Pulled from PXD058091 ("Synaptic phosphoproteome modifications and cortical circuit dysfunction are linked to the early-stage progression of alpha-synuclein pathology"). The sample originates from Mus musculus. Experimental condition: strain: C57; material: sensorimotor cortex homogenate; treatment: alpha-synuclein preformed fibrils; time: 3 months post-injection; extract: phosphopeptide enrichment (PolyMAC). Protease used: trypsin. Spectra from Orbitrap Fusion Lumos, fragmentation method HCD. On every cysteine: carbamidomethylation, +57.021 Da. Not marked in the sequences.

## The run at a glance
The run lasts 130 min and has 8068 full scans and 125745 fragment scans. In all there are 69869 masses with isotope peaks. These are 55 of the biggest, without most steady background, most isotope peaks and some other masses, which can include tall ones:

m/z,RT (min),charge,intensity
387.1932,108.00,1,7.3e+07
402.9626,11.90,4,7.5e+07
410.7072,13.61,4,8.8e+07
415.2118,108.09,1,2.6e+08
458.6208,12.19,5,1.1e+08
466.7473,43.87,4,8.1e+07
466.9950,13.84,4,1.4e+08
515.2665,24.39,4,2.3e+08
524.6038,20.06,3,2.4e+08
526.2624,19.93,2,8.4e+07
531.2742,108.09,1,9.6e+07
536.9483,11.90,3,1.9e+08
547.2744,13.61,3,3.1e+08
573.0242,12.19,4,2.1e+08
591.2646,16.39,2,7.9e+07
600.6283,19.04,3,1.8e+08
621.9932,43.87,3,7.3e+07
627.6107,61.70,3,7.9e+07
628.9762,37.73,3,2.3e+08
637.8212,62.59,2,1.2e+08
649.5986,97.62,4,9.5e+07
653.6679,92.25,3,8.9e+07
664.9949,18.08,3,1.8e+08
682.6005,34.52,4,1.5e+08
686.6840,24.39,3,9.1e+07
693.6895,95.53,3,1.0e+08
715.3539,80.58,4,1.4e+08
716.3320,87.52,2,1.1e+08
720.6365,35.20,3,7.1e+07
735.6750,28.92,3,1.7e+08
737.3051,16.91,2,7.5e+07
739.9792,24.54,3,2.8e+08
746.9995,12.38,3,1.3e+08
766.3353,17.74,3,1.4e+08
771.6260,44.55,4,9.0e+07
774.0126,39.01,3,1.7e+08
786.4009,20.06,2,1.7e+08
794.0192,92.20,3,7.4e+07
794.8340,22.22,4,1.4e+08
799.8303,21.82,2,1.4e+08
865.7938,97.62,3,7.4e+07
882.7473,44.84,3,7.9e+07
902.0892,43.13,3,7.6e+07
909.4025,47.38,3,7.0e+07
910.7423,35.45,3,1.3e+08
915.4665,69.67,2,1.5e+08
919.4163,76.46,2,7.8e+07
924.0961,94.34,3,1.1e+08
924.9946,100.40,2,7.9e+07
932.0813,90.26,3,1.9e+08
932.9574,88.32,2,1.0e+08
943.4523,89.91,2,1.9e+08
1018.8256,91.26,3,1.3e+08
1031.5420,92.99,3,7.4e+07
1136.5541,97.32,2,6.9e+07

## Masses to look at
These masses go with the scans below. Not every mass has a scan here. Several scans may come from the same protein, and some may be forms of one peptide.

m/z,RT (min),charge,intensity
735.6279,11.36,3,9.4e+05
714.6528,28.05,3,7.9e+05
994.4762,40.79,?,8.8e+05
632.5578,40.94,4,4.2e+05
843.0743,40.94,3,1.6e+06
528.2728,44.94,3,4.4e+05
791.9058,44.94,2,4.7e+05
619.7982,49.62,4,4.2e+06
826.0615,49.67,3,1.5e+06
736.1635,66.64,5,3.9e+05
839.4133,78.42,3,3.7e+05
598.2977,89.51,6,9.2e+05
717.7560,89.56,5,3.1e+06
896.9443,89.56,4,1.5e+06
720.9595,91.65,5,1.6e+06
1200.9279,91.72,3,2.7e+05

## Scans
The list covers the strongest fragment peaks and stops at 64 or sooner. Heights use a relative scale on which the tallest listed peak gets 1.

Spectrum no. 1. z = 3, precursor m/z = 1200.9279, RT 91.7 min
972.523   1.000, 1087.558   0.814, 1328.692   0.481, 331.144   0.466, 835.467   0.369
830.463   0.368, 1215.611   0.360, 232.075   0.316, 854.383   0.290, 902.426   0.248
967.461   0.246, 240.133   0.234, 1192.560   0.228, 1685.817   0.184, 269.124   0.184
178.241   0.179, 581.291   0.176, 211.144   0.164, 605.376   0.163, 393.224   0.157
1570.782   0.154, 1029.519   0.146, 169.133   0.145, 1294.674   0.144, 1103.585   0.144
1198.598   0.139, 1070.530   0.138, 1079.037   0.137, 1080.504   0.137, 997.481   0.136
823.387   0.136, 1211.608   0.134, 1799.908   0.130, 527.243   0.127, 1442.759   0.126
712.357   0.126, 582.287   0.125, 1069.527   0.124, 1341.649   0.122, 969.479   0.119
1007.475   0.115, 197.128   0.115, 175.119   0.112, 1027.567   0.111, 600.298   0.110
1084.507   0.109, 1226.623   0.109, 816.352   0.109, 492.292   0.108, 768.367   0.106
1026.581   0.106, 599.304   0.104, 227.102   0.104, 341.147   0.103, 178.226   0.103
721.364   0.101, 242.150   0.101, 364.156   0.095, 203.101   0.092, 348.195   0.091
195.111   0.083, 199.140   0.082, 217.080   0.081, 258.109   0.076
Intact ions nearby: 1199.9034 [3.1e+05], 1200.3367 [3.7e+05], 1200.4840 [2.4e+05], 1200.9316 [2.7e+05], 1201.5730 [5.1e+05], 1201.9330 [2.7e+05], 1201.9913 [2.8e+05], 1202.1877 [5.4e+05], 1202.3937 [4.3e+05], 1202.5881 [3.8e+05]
Peptide: ACVIHGTDLKDFTSEQIDEILQNHTEIVFAR at M+1 (probable, 90%)
Peaks accounted for:
* 175.119 = y1
* 232.075 = b2
* 331.144 = b3
* 393.224 = y3
* 492.292 = y4
* 581.291 = b5
* 599.304 = y10-NH3++
* 605.376 = y5
* 835.467 = y7
* 854.383 = b8
* 967.461 = b9
* 972.523 = y8
* 1080.504 = b19++

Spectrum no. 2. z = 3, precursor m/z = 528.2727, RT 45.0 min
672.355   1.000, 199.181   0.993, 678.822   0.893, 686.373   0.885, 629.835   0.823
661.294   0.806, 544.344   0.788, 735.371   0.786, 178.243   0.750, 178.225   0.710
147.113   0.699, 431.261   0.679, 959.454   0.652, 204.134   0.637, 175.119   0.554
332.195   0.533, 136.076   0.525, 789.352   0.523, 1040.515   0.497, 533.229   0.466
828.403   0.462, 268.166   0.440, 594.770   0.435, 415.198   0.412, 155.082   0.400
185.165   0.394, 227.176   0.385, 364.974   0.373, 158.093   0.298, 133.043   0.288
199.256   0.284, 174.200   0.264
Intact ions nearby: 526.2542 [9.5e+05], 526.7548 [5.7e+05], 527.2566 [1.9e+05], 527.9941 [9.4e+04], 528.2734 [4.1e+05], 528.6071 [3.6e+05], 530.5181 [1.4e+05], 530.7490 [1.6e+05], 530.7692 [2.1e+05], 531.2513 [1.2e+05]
Peptide: ILDRCS(ph)TILVQGK (favoured, 70%); or ILDRCST(ph)ILVQGK (outside chance, 25%)
Peaks accounted for, assuming the first:
* 133.043 = imm(C(cam))
* 147.113 = y1
* 199.181 = a2
* 204.134 = y2
* 227.176 = b2
* 332.195 = y3
* 431.261 = y4
* 544.344 = y5
* 629.835 = y11-H3PO4++
* 678.822 = y11++
* 686.373 = y12-H3PO4++
* 735.371 = y12++
* 828.403 = b7-H3PO4

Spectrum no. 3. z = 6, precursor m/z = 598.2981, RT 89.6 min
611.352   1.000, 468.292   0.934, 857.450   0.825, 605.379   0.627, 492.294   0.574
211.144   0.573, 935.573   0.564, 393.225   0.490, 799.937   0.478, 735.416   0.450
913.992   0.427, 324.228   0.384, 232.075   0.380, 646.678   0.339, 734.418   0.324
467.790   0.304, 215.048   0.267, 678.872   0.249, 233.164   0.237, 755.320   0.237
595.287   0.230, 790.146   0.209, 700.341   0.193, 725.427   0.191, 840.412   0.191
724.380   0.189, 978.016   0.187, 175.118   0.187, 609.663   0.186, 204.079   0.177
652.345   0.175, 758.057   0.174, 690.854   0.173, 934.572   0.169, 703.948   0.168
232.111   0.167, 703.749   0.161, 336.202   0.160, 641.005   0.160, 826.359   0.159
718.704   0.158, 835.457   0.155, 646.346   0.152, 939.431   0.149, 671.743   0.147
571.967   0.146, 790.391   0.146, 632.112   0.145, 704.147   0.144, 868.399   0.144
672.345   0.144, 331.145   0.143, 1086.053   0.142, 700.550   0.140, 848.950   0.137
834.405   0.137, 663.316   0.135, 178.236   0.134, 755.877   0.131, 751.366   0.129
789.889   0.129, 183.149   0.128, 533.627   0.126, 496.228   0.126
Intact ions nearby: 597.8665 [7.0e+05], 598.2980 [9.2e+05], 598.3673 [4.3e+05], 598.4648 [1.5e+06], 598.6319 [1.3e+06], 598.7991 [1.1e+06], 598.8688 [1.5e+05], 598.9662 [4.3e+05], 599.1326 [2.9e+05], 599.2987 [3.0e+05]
Peptide: ACVVHGSDLKDMTSEQLDEILRDHTEIVFAR (secure, 99%)
Peaks accounted for:
* 175.118 = y1
* 204.079 = a2
* 232.075 = b2
* 331.145 = b3
* 336.202 = int. VVH
* 393.225 = y3
* 492.294 = y4
* 533.627 = y13+++
* 571.967 = y14+++
* 595.287 = prec-H2O^6
* 605.379 = y5
* 609.663 = y15+++
* 652.345 = y16+++
* 678.872 = y11++
* 724.380 = y18+++
* 734.418 = y6
* 735.416 = y12++
* 758.057 = y19+++
* 799.937 = y13++
* 826.359 = b8
* 835.457 = y7
* 848.950 = y14-NH3++
* 857.450 = y14++
* 913.992 = y15++
* 939.431 = b9
* 978.016 = y16++
* 1086.053 = y18++

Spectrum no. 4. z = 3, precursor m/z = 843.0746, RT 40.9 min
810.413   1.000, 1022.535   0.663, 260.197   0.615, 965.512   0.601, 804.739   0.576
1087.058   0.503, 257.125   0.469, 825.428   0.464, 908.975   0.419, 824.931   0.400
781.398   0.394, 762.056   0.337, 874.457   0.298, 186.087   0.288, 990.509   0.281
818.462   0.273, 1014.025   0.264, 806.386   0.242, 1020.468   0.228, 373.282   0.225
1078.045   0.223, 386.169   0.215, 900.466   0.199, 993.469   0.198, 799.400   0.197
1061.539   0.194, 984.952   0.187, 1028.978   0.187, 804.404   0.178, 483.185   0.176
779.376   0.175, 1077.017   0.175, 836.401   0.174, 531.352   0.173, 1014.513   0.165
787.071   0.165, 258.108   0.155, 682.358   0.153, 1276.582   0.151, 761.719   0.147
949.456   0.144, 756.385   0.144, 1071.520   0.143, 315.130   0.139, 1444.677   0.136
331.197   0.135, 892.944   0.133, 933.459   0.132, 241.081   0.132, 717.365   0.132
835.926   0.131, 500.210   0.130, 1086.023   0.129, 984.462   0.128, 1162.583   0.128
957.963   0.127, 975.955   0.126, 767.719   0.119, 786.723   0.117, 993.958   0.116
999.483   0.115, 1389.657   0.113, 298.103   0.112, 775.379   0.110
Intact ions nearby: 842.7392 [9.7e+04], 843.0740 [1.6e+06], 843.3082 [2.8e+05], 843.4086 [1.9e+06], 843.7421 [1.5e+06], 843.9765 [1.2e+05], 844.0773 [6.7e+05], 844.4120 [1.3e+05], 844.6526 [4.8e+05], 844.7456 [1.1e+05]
Peptide: AGQENIS(ph)VSKRDTAGDASESALLK (secure, 98%)
Peaks accounted for:
* 186.087 = int. GQ
* 257.125 = b3
* 258.108 = int. QE
* 260.197 = y2
* 315.130 = int. GQE
* 373.282 = y3
* 386.169 = b4
* 483.185 = b5-NH3
* 500.210 = b5
* 531.352 = y5
* 717.365 = y14++
* 781.398 = y15++
* 806.386 = b16-H3PO4++
* 810.413 = prec-H3PO4+++
* 818.462 = y8
* 824.931 = y16++
* 825.428 = y16++ isotope
* 874.457 = y17++
* 908.975 = y18-H3PO4++
* 949.456 = y18-NH3++
* 957.963 = y18++
* 965.512 = y19-H3PO4++
* 990.509 = y10
* 993.469 = b20-H3PO4++
* 1014.513 = y19++
* 1022.535 = y20-H3PO4++
* 1028.978 = b21-H3PO4++
* 1061.539 = y11
* 1071.520 = y20++
* 1087.058 = y21-H3PO4++
* 1162.583 = y12

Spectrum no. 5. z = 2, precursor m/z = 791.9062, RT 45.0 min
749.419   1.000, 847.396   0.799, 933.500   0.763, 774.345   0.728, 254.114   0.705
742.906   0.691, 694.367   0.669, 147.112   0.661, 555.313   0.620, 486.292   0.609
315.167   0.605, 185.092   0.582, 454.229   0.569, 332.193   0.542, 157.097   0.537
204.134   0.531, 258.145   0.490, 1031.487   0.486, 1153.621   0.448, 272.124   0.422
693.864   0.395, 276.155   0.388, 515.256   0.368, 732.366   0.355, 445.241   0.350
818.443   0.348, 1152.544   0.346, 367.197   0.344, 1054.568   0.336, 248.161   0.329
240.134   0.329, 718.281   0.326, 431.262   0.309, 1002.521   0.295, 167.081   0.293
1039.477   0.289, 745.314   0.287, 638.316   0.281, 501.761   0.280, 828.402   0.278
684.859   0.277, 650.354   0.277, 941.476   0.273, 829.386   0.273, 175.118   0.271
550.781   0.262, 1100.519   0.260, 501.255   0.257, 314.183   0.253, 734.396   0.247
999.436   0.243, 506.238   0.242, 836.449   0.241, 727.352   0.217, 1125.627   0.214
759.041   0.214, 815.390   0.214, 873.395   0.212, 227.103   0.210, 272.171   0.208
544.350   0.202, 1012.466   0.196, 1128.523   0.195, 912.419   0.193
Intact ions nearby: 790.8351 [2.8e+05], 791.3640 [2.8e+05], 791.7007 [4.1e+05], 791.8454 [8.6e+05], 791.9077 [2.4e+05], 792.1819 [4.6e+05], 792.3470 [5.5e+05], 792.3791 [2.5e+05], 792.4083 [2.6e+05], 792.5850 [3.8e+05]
Peptide: ILDRCS(ph)TILVQGK (favoured, 75%); or ILDRCST(ph)ILVQGK (outside chance, 20%)
Peaks accounted for, assuming the first:
* 147.112 = y1
* 204.134 = y2
* 314.183 = y3-H2O
* 315.167 = y3-NH3
* 332.193 = y3
* 431.262 = y4
* 454.229 = y8-H2O++
* 544.350 = y5
* 727.352 = b6-H3PO4
* 742.906 = prec-H3PO4++
* 828.402 = b7-H3PO4
* 941.476 = b8-H3PO4
* 1039.477 = b8
* 1054.568 = b9-H3PO4
* 1152.544 = b9
* 1153.621 = b10-H3PO4

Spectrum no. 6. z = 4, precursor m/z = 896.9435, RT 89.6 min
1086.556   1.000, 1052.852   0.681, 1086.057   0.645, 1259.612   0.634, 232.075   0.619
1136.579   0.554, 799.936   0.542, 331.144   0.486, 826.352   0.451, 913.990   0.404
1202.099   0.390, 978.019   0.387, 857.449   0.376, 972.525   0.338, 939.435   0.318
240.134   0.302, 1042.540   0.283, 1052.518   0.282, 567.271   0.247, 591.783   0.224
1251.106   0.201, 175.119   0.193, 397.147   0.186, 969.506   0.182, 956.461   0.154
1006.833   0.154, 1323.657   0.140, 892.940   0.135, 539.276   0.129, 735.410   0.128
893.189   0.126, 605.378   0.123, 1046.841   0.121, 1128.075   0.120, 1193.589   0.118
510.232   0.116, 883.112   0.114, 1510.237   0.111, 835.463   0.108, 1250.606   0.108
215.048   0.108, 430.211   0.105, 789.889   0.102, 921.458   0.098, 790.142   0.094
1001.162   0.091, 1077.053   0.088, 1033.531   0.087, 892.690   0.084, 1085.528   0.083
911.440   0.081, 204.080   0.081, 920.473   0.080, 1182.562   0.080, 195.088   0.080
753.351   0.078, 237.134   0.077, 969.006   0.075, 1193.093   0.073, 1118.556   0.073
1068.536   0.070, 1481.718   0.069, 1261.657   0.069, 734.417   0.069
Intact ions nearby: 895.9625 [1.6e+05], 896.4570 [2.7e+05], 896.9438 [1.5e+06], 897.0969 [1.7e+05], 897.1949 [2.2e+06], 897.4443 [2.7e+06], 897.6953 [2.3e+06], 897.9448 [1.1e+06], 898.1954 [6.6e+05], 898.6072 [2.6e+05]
Same neutral mass as scan 3, in a different charge state and at about the same time. Shared peaks include that scan's y6, y7, y12++, y13++, y14++, y15++, y16++ and y18++.
Peptide: ACVVHGSDLKDMTSEQLDEILRDHTEIVFAR (secure, 99%)
Peaks accounted for:
* 175.119 = y1
* 195.088 = int. HG
* 204.080 = a2
* 232.075 = b2
* 237.134 = int. VH
* 331.144 = b3
* 397.147 = int. HGSD
* 430.211 = b4
* 539.276 = a5
* 567.271 = b5
* 591.783 = b11++
* 605.378 = y5
* 734.417 = y6
* 735.410 = y12++
* 799.936 = y13++
* 826.352 = b8
* 835.463 = y7
* 857.449 = y14++
* 892.690 = prec-NH3++++
* 892.940 = prec-NH3++++ isotope
* 893.189 = prec-NH3++++ 2nd isotope
* 911.440 = a9
* 913.990 = y15++
* 920.473 = y23+++
* 939.435 = b9
* 969.006 = y16-H2O++
* 969.506 = y16-NH3++
* 972.525 = y8
* 978.019 = y16++
* 1006.833 = y26+++
* 1033.531 = y17-H2O++
* 1042.540 = y17++
* 1052.518 = y27+++
* 1052.852 = y27+++ isotope
* 1077.053 = y18-H2O++
* 1086.057 = y18++
* 1086.556 = y18++ isotope
* 1118.556 = y29+++
* 1128.075 = y19-NH3++
* 1136.579 = y19++
* 1182.562 = b11
* 1193.093 = y20-H2O++
* 1193.589 = y20-NH3++
* 1202.099 = y20++
* 1250.606 = y21-H2O++
* 1251.106 = y21-NH3++
* 1259.612 = y21++
* 1323.657 = y22++

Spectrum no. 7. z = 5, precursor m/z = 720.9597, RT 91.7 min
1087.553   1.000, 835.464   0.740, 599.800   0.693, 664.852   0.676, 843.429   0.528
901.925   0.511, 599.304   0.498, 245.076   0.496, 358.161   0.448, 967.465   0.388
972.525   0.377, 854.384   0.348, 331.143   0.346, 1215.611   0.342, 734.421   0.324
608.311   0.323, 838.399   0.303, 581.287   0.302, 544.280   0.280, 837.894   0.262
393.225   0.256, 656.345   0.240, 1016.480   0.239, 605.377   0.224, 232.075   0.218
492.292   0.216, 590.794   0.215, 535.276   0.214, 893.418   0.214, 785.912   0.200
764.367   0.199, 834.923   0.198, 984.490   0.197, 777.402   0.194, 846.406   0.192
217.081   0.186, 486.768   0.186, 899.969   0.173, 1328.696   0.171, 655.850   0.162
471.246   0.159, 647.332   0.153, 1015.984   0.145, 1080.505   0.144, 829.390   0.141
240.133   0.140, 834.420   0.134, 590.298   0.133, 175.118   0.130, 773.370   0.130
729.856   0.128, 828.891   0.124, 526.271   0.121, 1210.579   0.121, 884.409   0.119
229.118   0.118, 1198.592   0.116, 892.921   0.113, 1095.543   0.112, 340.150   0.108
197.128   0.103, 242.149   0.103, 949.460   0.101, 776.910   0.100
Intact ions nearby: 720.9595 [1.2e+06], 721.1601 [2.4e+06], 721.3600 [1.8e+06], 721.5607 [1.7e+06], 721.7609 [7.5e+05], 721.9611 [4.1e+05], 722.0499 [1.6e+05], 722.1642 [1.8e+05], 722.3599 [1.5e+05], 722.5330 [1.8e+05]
Peptide: ACVIHGTDLKDFTSEQIDEILQNHTEIVFAR at M+1 (probable, 90%)
Peaks accounted for:
* 175.118 = y1
* 217.081 = int. TD
* 229.118 = int. DL
* 232.075 = b2
* 242.149 = int. QI
* 245.076 = int. DE
* 331.143 = b3
* 340.150 = int. IDE-H2O
* 358.161 = int. IDE
* 393.225 = y3
* 471.246 = int. IDEI
* 486.768 = y8++
* 492.292 = y4
* 535.276 = y9-NH3++
* 581.287 = b5
* 599.304 = y10-NH3++
* 599.800 = y10-NH3++ isotope
* 605.377 = y5
* 655.850 = y11-NH3++
* 729.856 = b13++
* 734.421 = y6
* 764.367 = b14-H2O++
* 773.370 = b14++
* 776.910 = y13-NH3++
* 828.891 = b15-H2O++
* 829.390 = b15-NH3++
* 834.420 = y14-NH3++
* 834.923 = y14-NH3++ isotope
* 835.464 = y7
* 837.894 = b15++
* 838.399 = b15++ isotope
* 854.384 = b8
* 892.921 = b16-H2O++
* 893.418 = b16-NH3++
* 901.925 = b16++
* 949.460 = b9-H2O
* 967.465 = b9
* 972.525 = y8
* 1015.984 = b18++
* 1016.480 = b18++ isotope
* 1080.505 = b19++
* 1210.579 = b11

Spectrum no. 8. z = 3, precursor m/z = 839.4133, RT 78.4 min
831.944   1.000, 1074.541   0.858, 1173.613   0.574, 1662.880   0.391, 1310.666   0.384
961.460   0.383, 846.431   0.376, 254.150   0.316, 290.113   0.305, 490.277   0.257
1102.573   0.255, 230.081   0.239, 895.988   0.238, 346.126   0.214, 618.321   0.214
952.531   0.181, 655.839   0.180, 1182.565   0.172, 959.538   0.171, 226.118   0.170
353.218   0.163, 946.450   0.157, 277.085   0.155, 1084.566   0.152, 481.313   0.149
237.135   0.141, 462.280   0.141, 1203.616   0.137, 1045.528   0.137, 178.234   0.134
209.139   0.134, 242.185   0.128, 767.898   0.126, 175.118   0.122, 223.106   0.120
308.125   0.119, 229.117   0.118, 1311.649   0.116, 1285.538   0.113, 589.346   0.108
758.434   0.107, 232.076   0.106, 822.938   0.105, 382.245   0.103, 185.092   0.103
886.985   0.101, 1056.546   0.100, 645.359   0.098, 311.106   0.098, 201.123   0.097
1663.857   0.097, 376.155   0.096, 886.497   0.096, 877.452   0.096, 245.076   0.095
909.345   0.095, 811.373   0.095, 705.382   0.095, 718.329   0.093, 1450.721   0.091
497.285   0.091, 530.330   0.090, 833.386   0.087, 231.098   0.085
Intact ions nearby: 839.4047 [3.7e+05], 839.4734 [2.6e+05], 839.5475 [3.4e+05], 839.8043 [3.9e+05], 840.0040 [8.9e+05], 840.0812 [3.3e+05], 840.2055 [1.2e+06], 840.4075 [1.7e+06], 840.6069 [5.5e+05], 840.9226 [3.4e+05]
Compared with scan 6, this peptide measures about 1068.53 Da lighter. The peaks in common include that scan's b2, b11 and y1.
Peptide: ACVVHGSDLKDMTSEQLDEILR (probable, 90%)
Peaks accounted for:
* 175.118 = y1
* 232.076 = b2
* 530.330 = y4
* 645.359 = y5
* 758.434 = y6
* 886.497 = y7
* 1084.566 = y9-H2O
* 1102.573 = y9
* 1182.565 = b11
* 1203.616 = y10

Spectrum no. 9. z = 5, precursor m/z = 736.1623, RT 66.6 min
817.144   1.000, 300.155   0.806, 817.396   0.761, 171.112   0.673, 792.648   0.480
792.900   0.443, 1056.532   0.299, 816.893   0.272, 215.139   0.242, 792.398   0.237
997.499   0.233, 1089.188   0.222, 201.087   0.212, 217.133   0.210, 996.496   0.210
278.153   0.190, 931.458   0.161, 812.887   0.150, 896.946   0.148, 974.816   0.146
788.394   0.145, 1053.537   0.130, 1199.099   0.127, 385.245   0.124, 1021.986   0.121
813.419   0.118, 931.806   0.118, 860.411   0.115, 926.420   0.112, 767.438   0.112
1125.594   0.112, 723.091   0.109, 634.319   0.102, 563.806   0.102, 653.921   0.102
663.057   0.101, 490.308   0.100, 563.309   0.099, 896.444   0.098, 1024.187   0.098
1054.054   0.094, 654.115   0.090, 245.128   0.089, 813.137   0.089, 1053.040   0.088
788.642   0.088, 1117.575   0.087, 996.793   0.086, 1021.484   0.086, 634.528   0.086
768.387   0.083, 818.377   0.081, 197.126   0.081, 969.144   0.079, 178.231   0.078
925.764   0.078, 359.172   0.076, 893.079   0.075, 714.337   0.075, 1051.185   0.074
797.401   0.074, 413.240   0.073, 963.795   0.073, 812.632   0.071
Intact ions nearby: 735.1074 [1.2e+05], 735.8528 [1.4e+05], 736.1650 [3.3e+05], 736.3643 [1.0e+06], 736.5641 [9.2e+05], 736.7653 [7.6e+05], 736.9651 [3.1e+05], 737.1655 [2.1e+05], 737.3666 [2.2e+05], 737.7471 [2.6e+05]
Peptide: VAEIPFNSTNKY(ph)QLSIHEREDSPQSHVLVMK (uncertain, 55%); or VAEIPFNS(ph)TNKYQLSIHEREDSPQSHVLVMK (outside chance, 25%); or VAEIPFNST(ph)NKYQLSIHEREDSPQSHVLVMK (outside chance, 10%)
Peaks accounted for, assuming the first:
* 171.112 = b2
* 278.153 = y2
* 300.155 = b3
* 359.172 = int. PFN
* 385.245 = a4
* 413.240 = b4
* 490.308 = y4
* 563.309 = y10++
* 563.806 = y10++ isotope
* 896.444 = y15++
* 896.946 = y15++ isotope
* 996.496 = y17++
* 1053.040 = y18++
* 1053.537 = y18++ isotope
* 1125.594 = y10

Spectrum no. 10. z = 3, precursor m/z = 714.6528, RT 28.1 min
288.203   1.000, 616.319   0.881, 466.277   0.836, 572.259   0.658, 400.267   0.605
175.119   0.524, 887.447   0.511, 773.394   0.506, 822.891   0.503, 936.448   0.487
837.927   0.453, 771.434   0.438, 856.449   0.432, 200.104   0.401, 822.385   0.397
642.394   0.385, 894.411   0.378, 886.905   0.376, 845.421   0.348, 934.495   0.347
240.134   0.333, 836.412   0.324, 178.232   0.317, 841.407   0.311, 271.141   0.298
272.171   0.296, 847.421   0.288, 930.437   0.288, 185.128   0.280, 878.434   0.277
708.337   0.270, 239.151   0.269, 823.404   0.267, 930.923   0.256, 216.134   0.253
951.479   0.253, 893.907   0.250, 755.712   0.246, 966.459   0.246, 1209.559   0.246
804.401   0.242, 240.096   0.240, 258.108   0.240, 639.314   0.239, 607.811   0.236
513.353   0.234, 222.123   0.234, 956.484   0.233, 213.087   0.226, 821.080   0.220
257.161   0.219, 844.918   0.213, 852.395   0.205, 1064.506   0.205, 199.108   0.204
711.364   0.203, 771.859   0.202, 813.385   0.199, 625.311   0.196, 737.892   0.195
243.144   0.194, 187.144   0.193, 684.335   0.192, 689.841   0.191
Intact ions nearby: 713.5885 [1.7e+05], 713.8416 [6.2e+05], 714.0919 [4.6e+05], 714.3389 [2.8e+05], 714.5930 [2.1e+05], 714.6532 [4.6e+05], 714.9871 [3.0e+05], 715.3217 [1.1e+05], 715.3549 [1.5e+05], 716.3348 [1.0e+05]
Peptide: IASETHS(ph)EGSEYEELPKR (uncertain, 60%); or IASETHSEGS(ph)EYEELPKR (outside chance, 35%)
Peaks accounted for, assuming the first:
* 175.119 = y1
* 185.128 = b2
* 400.267 = y3
* 513.353 = y4
* 639.314 = b6
* 642.394 = y5
* 708.337 = b7-H3PO4
* 771.434 = y6
* 771.859 = y13-H3PO4++
* 822.385 = y14-H3PO4++
* 822.891 = y14-H3PO4++ isotope
* 886.905 = y15-H3PO4++
* 930.437 = y16-H3PO4++
* 934.495 = y7

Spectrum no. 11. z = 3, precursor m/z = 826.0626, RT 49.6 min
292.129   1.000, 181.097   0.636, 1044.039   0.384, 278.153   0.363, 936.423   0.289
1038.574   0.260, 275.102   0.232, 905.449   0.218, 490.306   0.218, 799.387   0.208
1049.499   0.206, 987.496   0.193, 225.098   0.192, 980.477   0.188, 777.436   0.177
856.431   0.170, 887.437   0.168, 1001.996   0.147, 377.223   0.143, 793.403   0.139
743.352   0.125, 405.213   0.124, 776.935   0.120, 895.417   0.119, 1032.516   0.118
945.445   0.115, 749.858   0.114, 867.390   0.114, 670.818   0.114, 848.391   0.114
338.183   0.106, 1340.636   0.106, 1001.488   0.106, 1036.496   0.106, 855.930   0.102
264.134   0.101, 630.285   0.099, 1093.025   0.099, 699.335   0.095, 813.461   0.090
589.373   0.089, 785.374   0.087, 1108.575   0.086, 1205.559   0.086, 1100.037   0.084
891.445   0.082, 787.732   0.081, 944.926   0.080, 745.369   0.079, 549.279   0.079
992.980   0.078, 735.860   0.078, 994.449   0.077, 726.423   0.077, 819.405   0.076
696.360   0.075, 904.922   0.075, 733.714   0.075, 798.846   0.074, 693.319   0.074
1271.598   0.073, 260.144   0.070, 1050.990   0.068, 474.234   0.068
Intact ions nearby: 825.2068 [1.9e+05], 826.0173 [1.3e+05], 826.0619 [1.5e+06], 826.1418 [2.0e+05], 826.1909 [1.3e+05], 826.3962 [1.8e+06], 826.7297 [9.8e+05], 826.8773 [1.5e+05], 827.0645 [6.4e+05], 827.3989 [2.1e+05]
Peptide: YQLSIHEREDS(ph)PQSHVLVMK (secure, 99%)
Peaks accounted for:
* 225.098 = int. SH
* 260.144 = y2-H2O
* 264.134 = a2
* 275.102 = b2-NH3
* 278.153 = y2
* 292.129 = b2
* 338.183 = int. SIH
* 377.223 = y3
* 405.213 = b3
* 474.234 = b4-H2O
* 490.306 = y4
* 549.279 = int. PQSHV
* 589.373 = y5
* 670.818 = b11-H3PO4++
* 793.403 = prec-H3PO4+++
* 813.461 = y7
* 887.437 = y15-H3PO4++
* 895.417 = b15-H3PO4++
* 936.423 = y15++
* 987.496 = y17-H3PO4++
* 1001.488 = b17-H3PO4++
* 1001.996 = b17-H3PO4++ isotope
* 1038.574 = y9
* 1044.039 = y18-H3PO4++
* 1093.025 = y18++
* 1271.598 = b10

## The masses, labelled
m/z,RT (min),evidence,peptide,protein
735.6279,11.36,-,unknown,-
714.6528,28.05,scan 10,IASETHS(ph)EGSEYEELPKR (site uncertain),Prrc2b
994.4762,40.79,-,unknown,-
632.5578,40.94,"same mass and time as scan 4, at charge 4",AGQENIS(ph)VSKRDTAGDASESALLK,Atp1a2
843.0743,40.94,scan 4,AGQENIS(ph)VSKRDTAGDASESALLK,Atp1a2
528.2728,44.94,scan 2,ILDRCS(ph)TILVQGK (site uncertain),Atp1a2
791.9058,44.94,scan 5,ILDRCS(ph)TILVQGK (site uncertain),Atp1a2
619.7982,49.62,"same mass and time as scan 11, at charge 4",YQLSIHEREDS(ph)PQSHVLVMK,Atp1a2
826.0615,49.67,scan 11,YQLSIHEREDS(ph)PQSHVLVMK,Atp1a2
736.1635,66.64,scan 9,VAEIPFNSTNKY(ph)QLSIHEREDSPQSHVLVMK (site uncertain),Atp1a2
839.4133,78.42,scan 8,ACVVHGSDLKDMTSEQLDEILR,Atp1a2
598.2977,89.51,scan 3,ACVVHGSDLKDMTSEQLDEILRDHTEIVFAR,Atp1a2
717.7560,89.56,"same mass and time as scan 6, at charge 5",ACVVHGSDLKDMTSEQLDEILRDHTEIVFAR,Atp1a2
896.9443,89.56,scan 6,ACVVHGSDLKDMTSEQLDEILRDHTEIVFAR,Atp1a2
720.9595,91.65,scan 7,ACVIHGTDLKDFTSEQIDEILQNHTEIVFAR at M+1,Atp1a3
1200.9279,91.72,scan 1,ACVIHGTDLKDFTSEQIDEILQNHTEIVFAR at M+1,Atp1a3

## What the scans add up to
- Scans 2, 3, 4, 5, 6, 8, 9 and 11: 6 peptides of Sodium/potassium-transporting ATPase subunit alpha-2 (Atp1a2, Q6PIE5). These scans cover residues 433-456, 475-505, 511-523 and 659-689 of its 1020 residues.